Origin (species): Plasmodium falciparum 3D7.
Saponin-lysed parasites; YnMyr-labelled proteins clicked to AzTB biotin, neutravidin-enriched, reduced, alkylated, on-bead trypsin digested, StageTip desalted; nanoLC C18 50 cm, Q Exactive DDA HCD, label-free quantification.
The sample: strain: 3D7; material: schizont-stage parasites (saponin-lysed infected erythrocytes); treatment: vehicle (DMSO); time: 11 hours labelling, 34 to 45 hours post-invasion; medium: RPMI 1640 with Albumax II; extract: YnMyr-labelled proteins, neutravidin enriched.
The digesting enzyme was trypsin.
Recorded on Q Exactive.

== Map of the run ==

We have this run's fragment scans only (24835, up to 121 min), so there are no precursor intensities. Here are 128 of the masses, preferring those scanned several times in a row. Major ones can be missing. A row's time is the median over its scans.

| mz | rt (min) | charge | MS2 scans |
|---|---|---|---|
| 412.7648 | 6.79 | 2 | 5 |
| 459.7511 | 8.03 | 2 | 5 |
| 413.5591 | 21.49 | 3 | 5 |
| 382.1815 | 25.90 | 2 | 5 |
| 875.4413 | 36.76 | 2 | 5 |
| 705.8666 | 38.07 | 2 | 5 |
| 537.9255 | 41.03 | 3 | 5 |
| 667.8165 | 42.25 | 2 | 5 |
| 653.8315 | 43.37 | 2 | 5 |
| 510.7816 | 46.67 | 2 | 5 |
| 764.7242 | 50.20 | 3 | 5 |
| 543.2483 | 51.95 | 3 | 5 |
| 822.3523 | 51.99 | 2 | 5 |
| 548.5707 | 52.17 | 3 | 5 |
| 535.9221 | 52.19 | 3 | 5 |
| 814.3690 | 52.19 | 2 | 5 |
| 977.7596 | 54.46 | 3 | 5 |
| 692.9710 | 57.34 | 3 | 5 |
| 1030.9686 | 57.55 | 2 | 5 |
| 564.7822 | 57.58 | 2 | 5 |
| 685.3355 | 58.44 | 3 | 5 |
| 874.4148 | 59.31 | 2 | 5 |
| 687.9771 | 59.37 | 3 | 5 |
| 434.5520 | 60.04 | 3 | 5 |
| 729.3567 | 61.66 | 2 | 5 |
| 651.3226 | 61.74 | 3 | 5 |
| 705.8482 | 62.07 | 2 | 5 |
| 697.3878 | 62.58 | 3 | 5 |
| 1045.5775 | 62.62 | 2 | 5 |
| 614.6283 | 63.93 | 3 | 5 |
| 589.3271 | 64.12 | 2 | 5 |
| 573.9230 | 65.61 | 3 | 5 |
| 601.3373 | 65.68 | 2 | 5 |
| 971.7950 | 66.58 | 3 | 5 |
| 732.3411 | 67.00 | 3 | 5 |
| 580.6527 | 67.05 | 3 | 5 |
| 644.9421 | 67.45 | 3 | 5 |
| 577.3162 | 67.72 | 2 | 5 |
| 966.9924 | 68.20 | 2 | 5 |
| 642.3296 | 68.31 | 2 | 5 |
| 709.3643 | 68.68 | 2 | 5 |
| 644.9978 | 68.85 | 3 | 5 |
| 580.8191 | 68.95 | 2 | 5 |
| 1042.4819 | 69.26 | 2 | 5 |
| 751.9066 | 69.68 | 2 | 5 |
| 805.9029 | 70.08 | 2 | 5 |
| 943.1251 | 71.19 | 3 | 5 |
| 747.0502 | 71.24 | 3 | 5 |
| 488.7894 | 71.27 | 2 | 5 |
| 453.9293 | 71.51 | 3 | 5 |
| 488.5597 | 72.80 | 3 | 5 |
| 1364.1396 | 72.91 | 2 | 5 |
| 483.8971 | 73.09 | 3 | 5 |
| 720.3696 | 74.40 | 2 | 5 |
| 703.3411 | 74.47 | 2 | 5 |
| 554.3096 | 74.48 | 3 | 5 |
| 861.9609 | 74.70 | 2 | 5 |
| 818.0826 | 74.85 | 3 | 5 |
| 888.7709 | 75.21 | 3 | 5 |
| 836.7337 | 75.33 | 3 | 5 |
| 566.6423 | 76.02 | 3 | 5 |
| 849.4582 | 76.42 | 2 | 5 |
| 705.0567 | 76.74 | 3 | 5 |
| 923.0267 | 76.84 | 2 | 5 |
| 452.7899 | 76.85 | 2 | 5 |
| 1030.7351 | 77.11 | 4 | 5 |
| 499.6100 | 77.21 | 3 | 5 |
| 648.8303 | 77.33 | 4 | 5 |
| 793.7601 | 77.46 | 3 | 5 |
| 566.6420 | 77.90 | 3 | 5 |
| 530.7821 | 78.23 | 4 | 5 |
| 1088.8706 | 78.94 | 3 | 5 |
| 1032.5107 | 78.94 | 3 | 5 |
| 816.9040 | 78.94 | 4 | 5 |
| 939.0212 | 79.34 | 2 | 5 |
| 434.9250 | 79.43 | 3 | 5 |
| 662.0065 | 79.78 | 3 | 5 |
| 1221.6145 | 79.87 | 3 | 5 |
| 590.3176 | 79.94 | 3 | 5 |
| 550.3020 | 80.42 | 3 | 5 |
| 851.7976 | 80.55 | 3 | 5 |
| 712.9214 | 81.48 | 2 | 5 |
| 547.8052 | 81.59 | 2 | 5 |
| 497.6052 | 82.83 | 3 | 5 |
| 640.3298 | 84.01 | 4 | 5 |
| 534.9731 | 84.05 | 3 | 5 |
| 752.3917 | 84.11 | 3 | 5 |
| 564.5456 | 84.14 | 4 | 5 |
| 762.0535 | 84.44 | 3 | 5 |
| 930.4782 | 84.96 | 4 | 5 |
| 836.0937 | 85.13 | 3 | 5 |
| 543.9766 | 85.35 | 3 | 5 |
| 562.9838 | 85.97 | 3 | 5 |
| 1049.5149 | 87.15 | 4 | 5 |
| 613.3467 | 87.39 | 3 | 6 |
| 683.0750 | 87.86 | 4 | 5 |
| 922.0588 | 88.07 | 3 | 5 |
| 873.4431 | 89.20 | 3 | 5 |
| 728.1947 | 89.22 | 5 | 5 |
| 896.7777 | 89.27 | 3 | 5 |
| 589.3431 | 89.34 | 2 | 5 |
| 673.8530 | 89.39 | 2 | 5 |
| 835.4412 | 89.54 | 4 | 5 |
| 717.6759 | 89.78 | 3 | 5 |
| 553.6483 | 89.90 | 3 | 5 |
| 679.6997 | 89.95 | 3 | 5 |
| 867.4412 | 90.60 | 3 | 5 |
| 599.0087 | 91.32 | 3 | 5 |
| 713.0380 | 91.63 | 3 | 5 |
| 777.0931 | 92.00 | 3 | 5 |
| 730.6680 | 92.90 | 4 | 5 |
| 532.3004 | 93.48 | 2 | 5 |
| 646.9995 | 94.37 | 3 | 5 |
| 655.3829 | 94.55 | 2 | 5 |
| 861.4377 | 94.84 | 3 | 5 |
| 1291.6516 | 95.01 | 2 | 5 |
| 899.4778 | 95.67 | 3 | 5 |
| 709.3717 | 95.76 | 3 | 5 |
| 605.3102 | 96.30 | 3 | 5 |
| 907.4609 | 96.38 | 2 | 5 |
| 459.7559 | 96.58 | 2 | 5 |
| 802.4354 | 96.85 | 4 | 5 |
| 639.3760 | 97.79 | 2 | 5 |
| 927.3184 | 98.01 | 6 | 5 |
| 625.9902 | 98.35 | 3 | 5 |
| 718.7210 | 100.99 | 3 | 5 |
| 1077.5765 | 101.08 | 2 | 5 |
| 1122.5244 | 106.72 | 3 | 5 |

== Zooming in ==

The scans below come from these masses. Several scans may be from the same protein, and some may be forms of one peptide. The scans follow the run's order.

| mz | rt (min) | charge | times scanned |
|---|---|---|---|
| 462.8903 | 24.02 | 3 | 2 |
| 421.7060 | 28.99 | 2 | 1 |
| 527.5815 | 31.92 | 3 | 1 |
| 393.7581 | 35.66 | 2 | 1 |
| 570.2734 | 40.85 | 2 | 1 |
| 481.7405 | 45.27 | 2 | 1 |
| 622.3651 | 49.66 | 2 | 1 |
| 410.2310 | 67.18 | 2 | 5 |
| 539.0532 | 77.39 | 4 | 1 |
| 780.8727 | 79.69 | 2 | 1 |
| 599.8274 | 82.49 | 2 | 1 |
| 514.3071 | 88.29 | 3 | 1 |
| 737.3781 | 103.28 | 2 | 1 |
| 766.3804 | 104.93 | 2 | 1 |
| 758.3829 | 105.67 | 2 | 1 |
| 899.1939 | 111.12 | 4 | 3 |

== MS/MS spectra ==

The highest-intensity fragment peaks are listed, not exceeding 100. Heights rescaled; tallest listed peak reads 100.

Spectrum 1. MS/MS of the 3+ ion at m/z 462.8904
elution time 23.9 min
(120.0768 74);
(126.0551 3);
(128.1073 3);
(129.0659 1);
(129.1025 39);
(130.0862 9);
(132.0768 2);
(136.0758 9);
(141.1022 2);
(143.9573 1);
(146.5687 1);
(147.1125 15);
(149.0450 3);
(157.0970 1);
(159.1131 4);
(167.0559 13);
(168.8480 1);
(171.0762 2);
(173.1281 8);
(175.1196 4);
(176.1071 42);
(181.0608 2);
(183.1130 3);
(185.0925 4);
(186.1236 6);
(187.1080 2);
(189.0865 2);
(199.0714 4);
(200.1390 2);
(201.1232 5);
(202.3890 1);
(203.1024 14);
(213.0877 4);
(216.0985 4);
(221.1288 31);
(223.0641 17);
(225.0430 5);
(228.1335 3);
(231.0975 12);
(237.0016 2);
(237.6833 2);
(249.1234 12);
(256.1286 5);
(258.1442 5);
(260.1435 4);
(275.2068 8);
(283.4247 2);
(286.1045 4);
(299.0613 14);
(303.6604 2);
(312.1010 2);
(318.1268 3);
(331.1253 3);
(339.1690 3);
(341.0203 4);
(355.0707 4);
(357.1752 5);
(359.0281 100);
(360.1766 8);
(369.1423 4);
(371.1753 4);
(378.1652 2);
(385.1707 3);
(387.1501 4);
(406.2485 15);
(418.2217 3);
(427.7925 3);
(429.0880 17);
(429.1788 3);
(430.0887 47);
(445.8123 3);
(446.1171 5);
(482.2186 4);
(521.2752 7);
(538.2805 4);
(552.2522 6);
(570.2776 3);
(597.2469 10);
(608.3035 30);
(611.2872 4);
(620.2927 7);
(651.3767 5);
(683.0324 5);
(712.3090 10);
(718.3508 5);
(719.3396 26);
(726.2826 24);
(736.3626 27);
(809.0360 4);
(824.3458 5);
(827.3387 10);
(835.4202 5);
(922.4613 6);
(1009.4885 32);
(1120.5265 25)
Best hit: unassigned

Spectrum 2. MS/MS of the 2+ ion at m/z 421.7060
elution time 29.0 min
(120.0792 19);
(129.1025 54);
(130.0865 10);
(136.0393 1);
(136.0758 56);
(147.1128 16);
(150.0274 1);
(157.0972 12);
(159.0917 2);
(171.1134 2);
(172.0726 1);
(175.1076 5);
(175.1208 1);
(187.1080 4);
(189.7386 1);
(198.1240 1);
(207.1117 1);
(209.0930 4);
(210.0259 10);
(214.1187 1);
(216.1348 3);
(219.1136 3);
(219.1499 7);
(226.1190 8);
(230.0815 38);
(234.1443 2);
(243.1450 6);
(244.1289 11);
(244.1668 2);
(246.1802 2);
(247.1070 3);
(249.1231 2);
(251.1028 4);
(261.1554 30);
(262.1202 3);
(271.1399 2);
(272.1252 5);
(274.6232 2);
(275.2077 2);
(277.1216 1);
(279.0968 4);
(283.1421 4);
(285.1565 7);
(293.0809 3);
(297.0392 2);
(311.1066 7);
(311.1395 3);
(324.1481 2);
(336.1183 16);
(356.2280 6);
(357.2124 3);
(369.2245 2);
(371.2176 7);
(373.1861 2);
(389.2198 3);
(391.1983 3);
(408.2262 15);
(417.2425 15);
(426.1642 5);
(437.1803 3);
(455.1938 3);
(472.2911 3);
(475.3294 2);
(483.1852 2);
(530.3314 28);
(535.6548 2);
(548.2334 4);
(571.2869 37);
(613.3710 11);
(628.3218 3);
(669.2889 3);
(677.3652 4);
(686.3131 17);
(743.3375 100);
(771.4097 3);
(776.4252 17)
Best hit: VGDYFNK
How sure: 0.99
Next best: nothing close
Marked peaks:
- immonium F, 120.0792
- a(2)+, 129.1025
- y(1)-NH3+, 130.0865
- immonium Y, 136.0758
- y(1)+, 147.1128
- b(2)+, 157.0972
- y(2)-H2O+, 243.1450
- a(3)+, 244.1289
- int DY-CO, 251.1028
- y(2)+, 261.1554
- int FN, 262.1202
- b(3)+, 272.1252
- int DY, 279.0968
- int YF-CO, 283.1421
- int YF, 311.1395
- int GDY, 336.1183
- y(3)-NH3+, 391.1983
- y(3)+, 408.2262
- int DYF, 426.1642
- int GDYF, 483.1852
- y(4)+, 571.2869
- y(5)-NH3+, 669.2889
- y(5)+, 686.3131
- y(6)+, 743.3375

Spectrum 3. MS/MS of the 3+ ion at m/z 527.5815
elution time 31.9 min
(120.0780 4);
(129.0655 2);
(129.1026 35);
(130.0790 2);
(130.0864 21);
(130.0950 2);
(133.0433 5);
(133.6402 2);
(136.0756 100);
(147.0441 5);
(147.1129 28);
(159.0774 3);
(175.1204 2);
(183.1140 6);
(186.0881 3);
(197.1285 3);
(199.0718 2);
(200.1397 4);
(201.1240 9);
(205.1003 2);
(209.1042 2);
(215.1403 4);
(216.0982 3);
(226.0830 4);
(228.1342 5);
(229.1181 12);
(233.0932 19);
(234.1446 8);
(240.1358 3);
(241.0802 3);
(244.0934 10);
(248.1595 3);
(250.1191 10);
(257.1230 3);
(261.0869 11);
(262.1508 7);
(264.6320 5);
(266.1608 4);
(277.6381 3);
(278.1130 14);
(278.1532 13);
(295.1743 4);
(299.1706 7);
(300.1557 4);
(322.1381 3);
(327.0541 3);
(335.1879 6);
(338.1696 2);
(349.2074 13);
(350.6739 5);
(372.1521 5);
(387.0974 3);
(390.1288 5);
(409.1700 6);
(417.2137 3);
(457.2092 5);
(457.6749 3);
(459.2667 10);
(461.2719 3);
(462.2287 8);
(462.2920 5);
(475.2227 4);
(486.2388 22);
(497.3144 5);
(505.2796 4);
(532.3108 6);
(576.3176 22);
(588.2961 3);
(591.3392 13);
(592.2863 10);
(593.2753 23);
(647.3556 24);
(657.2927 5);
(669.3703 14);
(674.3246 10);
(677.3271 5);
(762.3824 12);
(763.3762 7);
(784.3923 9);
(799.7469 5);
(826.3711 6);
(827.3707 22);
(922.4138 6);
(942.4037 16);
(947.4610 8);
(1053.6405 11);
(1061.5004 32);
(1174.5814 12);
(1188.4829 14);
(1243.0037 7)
Best hit: YNELNYDHANLSK
How sure: 0.99
Next best: nothing close
Marked peaks:
- y(1)-H2O+, 129.1026
- y(1)-NH3+, 130.0864
- immonium Y, 136.0756
- y(1)+, 147.1129
- y(2)+, 234.1446
- a(2)+, 250.1191
- b(2)-NH3+, 261.0869
- b(2)+, 278.1130
- int ANL, 299.1706
- y(6)++, 335.1879
- b(3)-NH3+, 390.1288
- y(4)+, 461.2719
- y(5)+, 532.3108
- y(6)+, 669.3703
- y(7)+, 784.3923
- y(8)+, 947.4610
- y(9)+, 1061.5004
- y(10)+, 1174.5814
Looks chimeric with: HKFDEC[Carbamidomethyl]DAANIMK/3 at m/z 526.91, with b(2)+ 266.1608, y(2)+ 278.1532, y(4)+ 505.2796, y(5)+ 576.3176, y(6)+ 647.3556, y(7)+ 762.3824, y(8)+ 922.4138

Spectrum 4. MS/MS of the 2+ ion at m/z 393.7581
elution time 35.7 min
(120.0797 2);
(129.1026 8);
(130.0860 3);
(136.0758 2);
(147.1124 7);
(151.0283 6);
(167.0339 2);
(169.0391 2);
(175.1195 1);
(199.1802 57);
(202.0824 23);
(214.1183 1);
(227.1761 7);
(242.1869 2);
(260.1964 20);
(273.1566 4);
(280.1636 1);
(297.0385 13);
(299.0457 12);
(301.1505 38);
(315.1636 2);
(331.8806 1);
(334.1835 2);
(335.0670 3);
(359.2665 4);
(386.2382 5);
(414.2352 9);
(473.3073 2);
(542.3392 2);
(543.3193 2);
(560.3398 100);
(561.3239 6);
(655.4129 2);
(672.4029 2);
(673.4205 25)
Best hit: LISNVLK
How sure: 0.95
Next best: nothing close
Marked peaks:
- y(1)-H2O+, 129.1026
- y(1)-NH3+, 130.0860
- y(1)+, 147.1124
- a(2)+, 199.1802
- int SN, 202.0824
- int NV, 214.1183
- b(2)+, 227.1761
- y(2)-H2O+, 242.1869
- y(2)+, 260.1964
- int SNV, 301.1505
- int ISN, 315.1636
- y(3)+, 359.2665
- int ISNV, 414.2352
- y(4)+, 473.3073
- y(5)+, 560.3398
- y(6)-H2O+, 655.4129
- y(6)+, 673.4205

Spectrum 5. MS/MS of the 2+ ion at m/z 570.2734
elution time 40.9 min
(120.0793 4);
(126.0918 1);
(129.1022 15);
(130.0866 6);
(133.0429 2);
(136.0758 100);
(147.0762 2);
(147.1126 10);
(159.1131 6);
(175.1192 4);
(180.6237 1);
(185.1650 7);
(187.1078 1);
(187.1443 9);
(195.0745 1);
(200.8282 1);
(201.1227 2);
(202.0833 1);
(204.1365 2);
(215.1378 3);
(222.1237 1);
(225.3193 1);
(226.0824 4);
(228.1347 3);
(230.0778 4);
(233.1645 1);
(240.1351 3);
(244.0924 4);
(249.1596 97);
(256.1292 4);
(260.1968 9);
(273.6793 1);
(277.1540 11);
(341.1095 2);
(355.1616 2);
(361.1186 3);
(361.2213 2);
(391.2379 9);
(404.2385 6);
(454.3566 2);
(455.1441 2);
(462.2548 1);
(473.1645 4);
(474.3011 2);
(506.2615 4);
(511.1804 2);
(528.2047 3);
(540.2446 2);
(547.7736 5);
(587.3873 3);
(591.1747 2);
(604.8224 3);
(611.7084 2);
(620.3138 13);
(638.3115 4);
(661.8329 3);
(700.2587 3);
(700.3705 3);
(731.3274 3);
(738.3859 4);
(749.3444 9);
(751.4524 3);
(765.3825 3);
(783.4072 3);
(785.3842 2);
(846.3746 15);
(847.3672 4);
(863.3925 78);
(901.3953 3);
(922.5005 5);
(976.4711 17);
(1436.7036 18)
Best hit: YLNENDMLK
How sure: 0.99
Next best: nothing close
Marked peaks:
- y(1)-H2O+, 129.1022
- y(1)-NH3+, 130.0866
- immonium Y, 136.0758
- y(1)+, 147.1126
- int ND-CO, 202.0833
- int NE-H2O, 226.0824
- int LN, 228.1347
- int ND, 230.0778
- int NE, 244.0924
- a(2)+, 249.1596
- y(2)+, 260.1968
- b(2)+, 277.1540
- int NDM, 361.1186
- y(3)+, 391.2379
- int NEND, 473.1645
- y(4)+, 506.2615
- y(5)+, 620.3138
- y(6)-H2O+, 731.3274
- y(6)+, 749.3444
- y(7)-NH3+, 846.3746
- y(7)+, 863.3925
- y(8)+, 976.4711

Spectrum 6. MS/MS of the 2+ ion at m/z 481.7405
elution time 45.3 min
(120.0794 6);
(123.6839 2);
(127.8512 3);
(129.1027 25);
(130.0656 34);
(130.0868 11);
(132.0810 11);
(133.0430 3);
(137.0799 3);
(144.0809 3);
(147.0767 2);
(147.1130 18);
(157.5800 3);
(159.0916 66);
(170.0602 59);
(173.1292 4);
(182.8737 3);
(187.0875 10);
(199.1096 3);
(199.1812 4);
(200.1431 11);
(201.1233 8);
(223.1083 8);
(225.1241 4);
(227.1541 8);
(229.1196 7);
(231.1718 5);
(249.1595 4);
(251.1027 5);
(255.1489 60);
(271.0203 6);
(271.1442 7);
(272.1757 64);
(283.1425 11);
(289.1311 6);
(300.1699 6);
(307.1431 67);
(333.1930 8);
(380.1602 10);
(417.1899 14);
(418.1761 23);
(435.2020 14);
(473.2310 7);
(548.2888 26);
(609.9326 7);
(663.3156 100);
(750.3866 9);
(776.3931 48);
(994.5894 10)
Best hit: WLDIQC[Carbamidomethyl]K
How sure: 0.99
Next best: nothing close
Marked peaks:
- y(1)-H2O+, 129.1027
- y(1)-NH3+, 130.0868
- immonium C(cam), 133.0430
- y(1)+, 147.1130
- immonium W, 159.0916
- int LD-CO, 201.1233
- int LD, 229.1196
- a(2)+, 272.1757
- y(2)-H2O+, 289.1311
- b(2)+, 300.1699
- y(2)+, 307.1431
- y(3)-H2O+, 417.1899
- y(3)-NH3+, 418.1761
- y(3)+, 435.2020
- p-NH3++, 473.2310
- y(4)+, 548.2888
- y(5)+, 663.3156
- y(6)+, 776.3931

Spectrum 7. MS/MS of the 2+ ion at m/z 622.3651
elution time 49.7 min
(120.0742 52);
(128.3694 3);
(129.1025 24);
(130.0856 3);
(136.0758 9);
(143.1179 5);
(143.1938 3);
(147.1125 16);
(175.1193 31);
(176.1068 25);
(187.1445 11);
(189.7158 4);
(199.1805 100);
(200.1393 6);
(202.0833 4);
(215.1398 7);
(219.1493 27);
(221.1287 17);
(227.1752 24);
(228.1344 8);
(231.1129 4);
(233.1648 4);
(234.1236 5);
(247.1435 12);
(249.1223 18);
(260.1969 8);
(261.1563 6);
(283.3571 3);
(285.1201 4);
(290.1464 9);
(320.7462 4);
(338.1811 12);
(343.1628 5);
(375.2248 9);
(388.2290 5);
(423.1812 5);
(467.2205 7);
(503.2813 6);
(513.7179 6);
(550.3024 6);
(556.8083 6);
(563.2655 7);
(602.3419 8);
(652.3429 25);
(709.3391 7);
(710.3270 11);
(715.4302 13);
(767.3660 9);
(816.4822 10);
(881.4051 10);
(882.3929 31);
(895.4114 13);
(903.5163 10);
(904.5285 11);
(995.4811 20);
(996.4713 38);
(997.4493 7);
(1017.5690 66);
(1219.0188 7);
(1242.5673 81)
Best hit: IINSTLVQDIK
How sure: 0.99
Next best: nothing close
Marked peaks:
- y(1)-H2O+, 129.1025
- y(1)-NH3+, 130.0856
- y(1)+, 147.1125
- a(2)+, 199.1805
- b(2)+, 227.1752
- y(2)+, 260.1969
- int VQD, 343.1628
- y(3)+, 375.2248
- y(4)+, 503.2813
- y(5)+, 602.3419
- y(6)+, 715.4302
- y(7)+, 816.4822
- y(8)+, 903.5163
- y(9)+, 1017.5690

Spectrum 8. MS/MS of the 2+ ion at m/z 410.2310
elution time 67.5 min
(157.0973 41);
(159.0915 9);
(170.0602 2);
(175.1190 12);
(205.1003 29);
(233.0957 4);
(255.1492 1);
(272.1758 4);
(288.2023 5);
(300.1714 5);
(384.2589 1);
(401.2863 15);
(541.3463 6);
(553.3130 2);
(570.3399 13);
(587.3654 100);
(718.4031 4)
Best hit: not identified

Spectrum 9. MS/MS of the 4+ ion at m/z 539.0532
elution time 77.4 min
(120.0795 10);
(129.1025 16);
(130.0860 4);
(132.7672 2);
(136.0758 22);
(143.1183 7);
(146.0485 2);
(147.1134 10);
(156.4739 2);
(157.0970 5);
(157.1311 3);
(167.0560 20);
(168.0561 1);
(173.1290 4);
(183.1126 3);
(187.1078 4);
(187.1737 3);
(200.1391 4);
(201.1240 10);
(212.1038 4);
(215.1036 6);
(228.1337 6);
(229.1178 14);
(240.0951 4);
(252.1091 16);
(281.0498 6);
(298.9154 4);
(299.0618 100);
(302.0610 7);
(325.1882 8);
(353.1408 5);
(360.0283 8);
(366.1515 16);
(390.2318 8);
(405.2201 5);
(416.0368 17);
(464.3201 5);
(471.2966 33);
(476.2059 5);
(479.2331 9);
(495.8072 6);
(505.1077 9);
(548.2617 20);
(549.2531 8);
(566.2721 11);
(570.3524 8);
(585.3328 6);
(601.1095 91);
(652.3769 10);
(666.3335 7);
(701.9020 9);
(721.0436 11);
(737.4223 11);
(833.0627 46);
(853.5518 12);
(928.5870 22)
Best hit: NHNISIAVDTPHGLLVPNIK with an M+1 precursor
How sure: 0.99
Next best: nothing close
Marked peaks:
- y(1)-H2O+, 129.1025
- y(1)-NH3+, 130.0860
- y(1)+, 147.1134
- b(2)+, 252.1091
- int PNI, 325.1882
- b(3)+, 366.1515
- y(4)+, 471.2966
- b(4)+, 479.2331
- y(9)++, 495.8072
- b(5)-H2O+, 548.2617
- b(5)+, 566.2721
- y(5)+, 570.3524
- y(12)++, 652.3769
- y(13)++, 701.9020
- y(14)++, 737.4223
- y(8)+, 853.5518

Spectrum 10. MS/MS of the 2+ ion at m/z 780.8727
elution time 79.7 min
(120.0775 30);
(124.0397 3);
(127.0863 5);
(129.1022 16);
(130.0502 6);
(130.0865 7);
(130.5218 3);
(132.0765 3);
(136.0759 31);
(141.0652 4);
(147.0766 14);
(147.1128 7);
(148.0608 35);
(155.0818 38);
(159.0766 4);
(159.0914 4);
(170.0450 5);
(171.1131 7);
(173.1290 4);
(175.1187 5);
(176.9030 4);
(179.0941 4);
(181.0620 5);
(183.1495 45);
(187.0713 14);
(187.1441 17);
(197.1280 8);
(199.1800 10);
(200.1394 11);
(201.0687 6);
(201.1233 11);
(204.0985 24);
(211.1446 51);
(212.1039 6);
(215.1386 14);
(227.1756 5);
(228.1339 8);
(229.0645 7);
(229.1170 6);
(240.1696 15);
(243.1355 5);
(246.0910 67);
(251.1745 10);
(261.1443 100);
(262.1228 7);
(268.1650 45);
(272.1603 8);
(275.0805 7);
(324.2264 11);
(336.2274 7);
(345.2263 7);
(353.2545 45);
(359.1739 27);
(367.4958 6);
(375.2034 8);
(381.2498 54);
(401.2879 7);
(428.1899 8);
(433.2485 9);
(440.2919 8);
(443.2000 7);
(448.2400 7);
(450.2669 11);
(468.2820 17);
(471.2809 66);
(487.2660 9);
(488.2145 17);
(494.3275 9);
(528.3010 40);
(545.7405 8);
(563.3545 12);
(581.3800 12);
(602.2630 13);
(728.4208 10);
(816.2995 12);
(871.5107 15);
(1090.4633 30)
Best hit: MNIENC[Carbamidomethyl]ASLGPLLE
How sure: 0.99
Next best: nothing close
Marked peaks:
- y(1)-H2O+, 130.0502
- y(1)+, 148.0608
- b(2)-NH3+, 229.0645
- y(2)-H2O+, 243.1355
- b(2)+, 246.0910
- y(2)+, 261.1443
- int LGP, 268.1650
- int ASL, 272.1603
- int PLL, 324.2264
- b(3)+, 359.1739
- int LGPL, 381.2498
- y(4)+, 471.2809
- b(4)+, 488.2145
- y(5)+, 528.3010
- b(5)+, 602.2630
- y(7)+, 728.4208
- b(7)-NH3+, 816.2995
- b(10)+, 1090.4633

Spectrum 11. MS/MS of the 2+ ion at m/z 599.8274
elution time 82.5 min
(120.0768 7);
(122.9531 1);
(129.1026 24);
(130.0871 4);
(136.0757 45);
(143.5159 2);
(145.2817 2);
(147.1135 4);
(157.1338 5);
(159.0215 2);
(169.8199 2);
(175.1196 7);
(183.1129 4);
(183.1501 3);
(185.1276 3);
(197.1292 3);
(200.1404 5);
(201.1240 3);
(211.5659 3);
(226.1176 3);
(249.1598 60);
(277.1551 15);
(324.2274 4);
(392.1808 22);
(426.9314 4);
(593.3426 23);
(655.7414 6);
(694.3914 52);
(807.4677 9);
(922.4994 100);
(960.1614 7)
Best hit: YLDITGFLTR
How sure: 0.99
Next best: nothing close
Marked peaks:
- immonium Y, 136.0757
- y(1)+, 175.1196
- a(2)+, 249.1598
- b(2)+, 277.1551
- b(3)+, 392.1808
- y(5)+, 593.3426
- y(6)+, 694.3914
- y(7)+, 807.4677
- y(8)+, 922.4994

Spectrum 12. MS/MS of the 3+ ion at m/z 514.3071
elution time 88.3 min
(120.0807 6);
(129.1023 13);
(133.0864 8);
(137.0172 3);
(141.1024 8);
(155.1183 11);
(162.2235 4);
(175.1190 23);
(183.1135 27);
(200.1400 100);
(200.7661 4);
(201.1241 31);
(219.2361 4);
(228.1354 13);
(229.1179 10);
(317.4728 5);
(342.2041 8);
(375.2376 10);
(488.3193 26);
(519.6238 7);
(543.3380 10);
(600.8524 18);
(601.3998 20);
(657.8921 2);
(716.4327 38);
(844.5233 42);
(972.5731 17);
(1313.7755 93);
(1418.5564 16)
Best hit: NILDIQKDLLSLR
How sure: 0.99
Next best: nothing close
Marked peaks:
- y(1)+, 175.1190
- int LS-H2O, 183.1135
- a(2)+, 200.1400
- int LS, 201.1241
- b(2)+, 228.1354
- int LD, 229.1179
- int ILD, 342.2041
- y(3)+, 375.2376
- y(4)+, 488.3193
- y(9)++, 543.3380
- y(10)++, 600.8524
- y(5)+, 601.3998
- y(6)+, 716.4327
- y(7)+, 844.5233
- y(8)+, 972.5731
- y(11)+, 1313.7755

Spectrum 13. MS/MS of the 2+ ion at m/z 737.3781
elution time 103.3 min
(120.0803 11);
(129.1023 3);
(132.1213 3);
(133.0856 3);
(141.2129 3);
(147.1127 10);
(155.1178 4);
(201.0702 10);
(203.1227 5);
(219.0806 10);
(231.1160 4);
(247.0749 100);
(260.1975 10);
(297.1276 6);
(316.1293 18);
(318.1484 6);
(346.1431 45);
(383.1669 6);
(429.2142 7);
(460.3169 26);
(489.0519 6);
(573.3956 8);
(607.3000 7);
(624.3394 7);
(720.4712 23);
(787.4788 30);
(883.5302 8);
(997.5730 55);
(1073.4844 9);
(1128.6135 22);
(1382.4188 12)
Best hit: MDVMNYFISIIK
How sure: 0.99
Next best: nothing close
Marked peaks:
- immonium F, 120.0803
- y(1)-H2O+, 129.1023
- y(1)+, 147.1127
- int VM-CO, 203.1227
- a(2)+, 219.0806
- int VM, 231.1160
- b(2)+, 247.0749
- y(2)+, 260.1975
- a(3)+, 318.1484
- b(3)+, 346.1431
- y(4)+, 460.3169
- y(5)+, 573.3956
- y(6)+, 720.4712
- y(7)+, 883.5302
- y(8)+, 997.5730
- y(9)+, 1128.6135

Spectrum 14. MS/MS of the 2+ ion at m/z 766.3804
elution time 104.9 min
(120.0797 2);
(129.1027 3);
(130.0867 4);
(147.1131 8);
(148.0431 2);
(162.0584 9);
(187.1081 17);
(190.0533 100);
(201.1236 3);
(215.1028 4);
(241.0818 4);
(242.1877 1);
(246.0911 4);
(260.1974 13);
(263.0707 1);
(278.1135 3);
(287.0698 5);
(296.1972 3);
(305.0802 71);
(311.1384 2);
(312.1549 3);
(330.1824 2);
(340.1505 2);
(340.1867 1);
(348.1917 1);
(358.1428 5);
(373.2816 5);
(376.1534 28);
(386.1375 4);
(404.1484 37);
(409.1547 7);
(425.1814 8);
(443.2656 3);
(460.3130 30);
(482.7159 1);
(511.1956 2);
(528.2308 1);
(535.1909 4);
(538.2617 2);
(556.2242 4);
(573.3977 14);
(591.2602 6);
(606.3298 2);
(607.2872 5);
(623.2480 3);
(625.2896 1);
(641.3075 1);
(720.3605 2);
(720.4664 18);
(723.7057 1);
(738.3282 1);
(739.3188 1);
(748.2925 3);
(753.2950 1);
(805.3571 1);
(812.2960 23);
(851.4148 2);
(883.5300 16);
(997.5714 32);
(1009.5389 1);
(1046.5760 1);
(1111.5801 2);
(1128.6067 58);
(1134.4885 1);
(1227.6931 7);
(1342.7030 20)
Relative to scan 13, the neutral mass is about 58.00 Da heavier. Shared peaks include that scan's y(1)+, y(2)+, y(4)+, y(5)+, y(6)+, y(7)+, y(8)+ and y(9)+. Moved by the same mass: that scan's b(2)+ to 305.0802, b(3)+ to 404.1484.
Best hit: [Acetyl]-M[Oxidation]DVMNYFISIIK
How sure: 0.99
Next best: nothing close
Marked peaks:
- immonium F, 120.0797
- y(1)-H2O+, 129.1027
- y(1)-NH3+, 130.0867
- y(1)+, 147.1131
- a(1)+, 162.0584
- int DV-CO, 187.1081
- b(1)+, 190.0533
- int IS, 201.1236
- int DV, 215.1028
- b(2)-CH4SO+, 241.0818
- y(2)-H2O+, 242.1877
- int MN, 246.0911
- y(2)+, 260.1974
- int NY, 278.1135
- b(2)-H2O+, 287.0698
- b(2)+, 305.0802
- int YF, 311.1384
- int FIS-H2O, 330.1824
- b(3)-CH4SO+, 340.1505
- int FIS, 348.1917
- y(3)+, 373.2816
- a(3)+, 376.1534
- b(3)-H2O+, 386.1375
- b(3)+, 404.1484
- int MNY, 409.1547
- int NYF, 425.1814
- y(4)+, 460.3130
- b(4)+, 535.1909
- int MNYF, 556.2242
- y(5)+, 573.3977
- y(6)+, 720.4664
- b(6)-CH4SO+, 748.2925
- b(6)+, 812.2960
- y(7)+, 883.5300
- y(8)+, 997.5714
- y(9)-NH3+, 1111.5801
- y(9)+, 1128.6067
- y(10)+, 1227.6931
- y(11)+, 1342.7030

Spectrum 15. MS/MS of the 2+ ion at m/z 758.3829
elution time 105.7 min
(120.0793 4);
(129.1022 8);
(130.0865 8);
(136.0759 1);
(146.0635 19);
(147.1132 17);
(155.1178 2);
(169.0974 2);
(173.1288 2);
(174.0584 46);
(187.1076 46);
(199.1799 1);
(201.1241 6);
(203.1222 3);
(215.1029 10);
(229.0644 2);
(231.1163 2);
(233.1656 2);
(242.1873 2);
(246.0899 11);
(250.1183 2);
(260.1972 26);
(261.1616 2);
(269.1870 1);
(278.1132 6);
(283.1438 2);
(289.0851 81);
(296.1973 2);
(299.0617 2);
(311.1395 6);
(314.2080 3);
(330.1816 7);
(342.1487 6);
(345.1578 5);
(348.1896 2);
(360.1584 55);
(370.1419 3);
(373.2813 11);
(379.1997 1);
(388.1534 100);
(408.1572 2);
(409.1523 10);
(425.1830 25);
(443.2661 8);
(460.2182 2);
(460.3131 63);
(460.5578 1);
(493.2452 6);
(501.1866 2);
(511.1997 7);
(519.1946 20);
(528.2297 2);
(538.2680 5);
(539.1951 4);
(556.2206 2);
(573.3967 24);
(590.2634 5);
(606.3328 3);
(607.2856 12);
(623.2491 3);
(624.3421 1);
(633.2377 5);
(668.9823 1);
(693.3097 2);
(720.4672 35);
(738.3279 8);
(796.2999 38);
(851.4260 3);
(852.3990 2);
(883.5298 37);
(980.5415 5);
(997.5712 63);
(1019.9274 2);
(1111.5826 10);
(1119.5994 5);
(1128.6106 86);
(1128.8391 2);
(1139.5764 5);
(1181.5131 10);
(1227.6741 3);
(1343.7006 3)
Compared with scan 14, this peptide measures about 16.00 Da lighter. Recurring here: scan 14's y(3)+, y(4)+, y(5)+, y(6)+, y(7)+, y(8)+, y(9)+ and y(10)+. Shifted by that mass: that scan's b(1)+ to 174.0584, b(2)+ to 289.0851, b(3)+ to 388.1534, b(4)+ to 519.1946, b(6)+ to 796.2999.
Best hit: [Acetyl]-MDVMNYFISIIK
How sure: 0.99
Next best: nothing close
Marked peaks:
- immonium F, 120.0793
- y(1)-H2O+, 129.1022
- y(1)-NH3+, 130.0865
- immonium Y, 136.0759
- a(1)+, 146.0635
- y(1)+, 147.1132
- int IS-CO, 173.1288
- b(1)+, 174.0584
- int DV-CO, 187.1076
- int IS, 201.1241
- int VM-CO, 203.1222
- int DV, 215.1029
- int VM, 231.1163
- int FI-CO, 233.1656
- y(2)-H2O+, 242.1873
- int MN, 246.0899
- int NY-CO, 250.1183
- y(2)+, 260.1972
- int FI, 261.1616
- int NY, 278.1132
- int YF-CO, 283.1438
- b(2)+, 289.0851
- int ISI-H2O, 296.1973
- int YF, 311.1395
- int ISI, 314.2080
- int FIS-H2O, 330.1816
- int VMN, 345.1578
- int FIS, 348.1896
- a(3)+, 360.1584
- b(3)-H2O+, 370.1419
- y(3)+, 373.2813
- b(3)+, 388.1534
- int MNY, 409.1523
- int NYF, 425.1830
- y(4)+, 460.3131
- b(4)-H2O+, 501.1866
- b(4)+, 519.1946
- int NYFI, 538.2680
- int MNYF, 556.2206
- y(5)+, 573.3967
- b(5)+, 633.2377
- y(6)+, 720.4672
- b(6)+, 796.2999
- y(7)+, 883.5298
- y(8)-NH3+, 980.5415
- y(8)+, 997.5712
- y(9)-NH3+, 1111.5826
- y(9)+, 1128.6106
- y(10)+, 1227.6741

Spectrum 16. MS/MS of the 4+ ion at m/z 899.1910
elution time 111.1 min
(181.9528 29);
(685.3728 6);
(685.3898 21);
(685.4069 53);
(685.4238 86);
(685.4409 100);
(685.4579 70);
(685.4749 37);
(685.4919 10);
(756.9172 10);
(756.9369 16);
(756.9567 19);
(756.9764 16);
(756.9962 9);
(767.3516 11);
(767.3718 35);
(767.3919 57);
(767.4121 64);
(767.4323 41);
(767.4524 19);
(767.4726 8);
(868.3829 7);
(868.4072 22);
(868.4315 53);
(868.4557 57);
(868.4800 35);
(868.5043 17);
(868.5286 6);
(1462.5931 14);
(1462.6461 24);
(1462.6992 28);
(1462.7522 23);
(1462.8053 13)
Best hit: unidentified

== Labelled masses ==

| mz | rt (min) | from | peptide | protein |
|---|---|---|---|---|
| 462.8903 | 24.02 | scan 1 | unknown | - |
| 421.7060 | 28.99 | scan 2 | VGDYFNK | Dihydrolipoamide acetyltransferase component of pyruvate dehydrogenase complex (O97227) |
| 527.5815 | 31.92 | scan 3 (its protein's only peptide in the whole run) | YNELNYDHANLSK | Cytosolic Fe-S cluster assembly factor NBP35, putative (Q8I344) (rests on one peptide) |
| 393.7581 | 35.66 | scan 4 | LISNVLK | Dihydrolipoamide acetyltransferase component of pyruvate dehydrogenase complex (O97227) |
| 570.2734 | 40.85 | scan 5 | YLNENDMLK | Dihydrolipoamide acetyltransferase component of pyruvate dehydrogenase complex (O97227) |
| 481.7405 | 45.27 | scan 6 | WLDIQC[Carbamidomethyl]K | Cytochrome c oxidase subunit ApiCOX25, putative (Q8IKI8) |
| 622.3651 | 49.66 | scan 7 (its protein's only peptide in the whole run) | IINSTLVQDIK | Protein MAM3, putative (C0H584) (rests on one peptide) |
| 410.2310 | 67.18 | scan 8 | unknown | - |
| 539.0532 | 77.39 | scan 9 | NHNISIAVDTPHGLLVPNIK with an M+1 precursor | Dihydrolipoamide acetyltransferase component of pyruvate dehydrogenase complex (O97227) |
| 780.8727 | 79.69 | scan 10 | MNIENC[Carbamidomethyl]ASLGPLLE | Dihydrolipoamide acetyltransferase component of pyruvate dehydrogenase complex (O97227) |
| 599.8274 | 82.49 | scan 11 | YLDITGFLTR | Cytochrome c oxidase subunit ApiCOX25, putative (Q8IKI8) |
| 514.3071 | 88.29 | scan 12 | NILDIQKDLLSLR | Dihydrolipoamide acetyltransferase component of pyruvate dehydrogenase complex (O97227) |
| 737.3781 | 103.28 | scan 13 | MDVMNYFISIIK | Signal peptidase complex subunit 1 (Q8ILC7) |
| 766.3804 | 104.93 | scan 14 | [Acetyl]-M[Oxidation]DVMNYFISIIK | Signal peptidase complex subunit 1 (Q8ILC7) |
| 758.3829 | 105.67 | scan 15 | [Acetyl]-MDVMNYFISIIK | Signal peptidase complex subunit 1 (Q8ILC7) |
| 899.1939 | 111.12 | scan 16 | unknown | - |

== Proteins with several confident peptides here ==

- Scans 2, 4, 5, 9, 10 and 12: 6 peptides of Dihydrolipoamide acetyltransferase component of pyruvate dehydrogenase complex (PF3D7_0303700, O97227). These scans cover residues 91-99, 169-175, 273-279, 300-319, 325-337 and 435-448 of its 448 residues.
- Scans 6 and 11: 2 peptides of Cytochrome c oxidase subunit ApiCOX25, putative (PF3D7_1465000, Q8IKI8). These scans cover residues 131-140 and 237-243 of its 278 residues.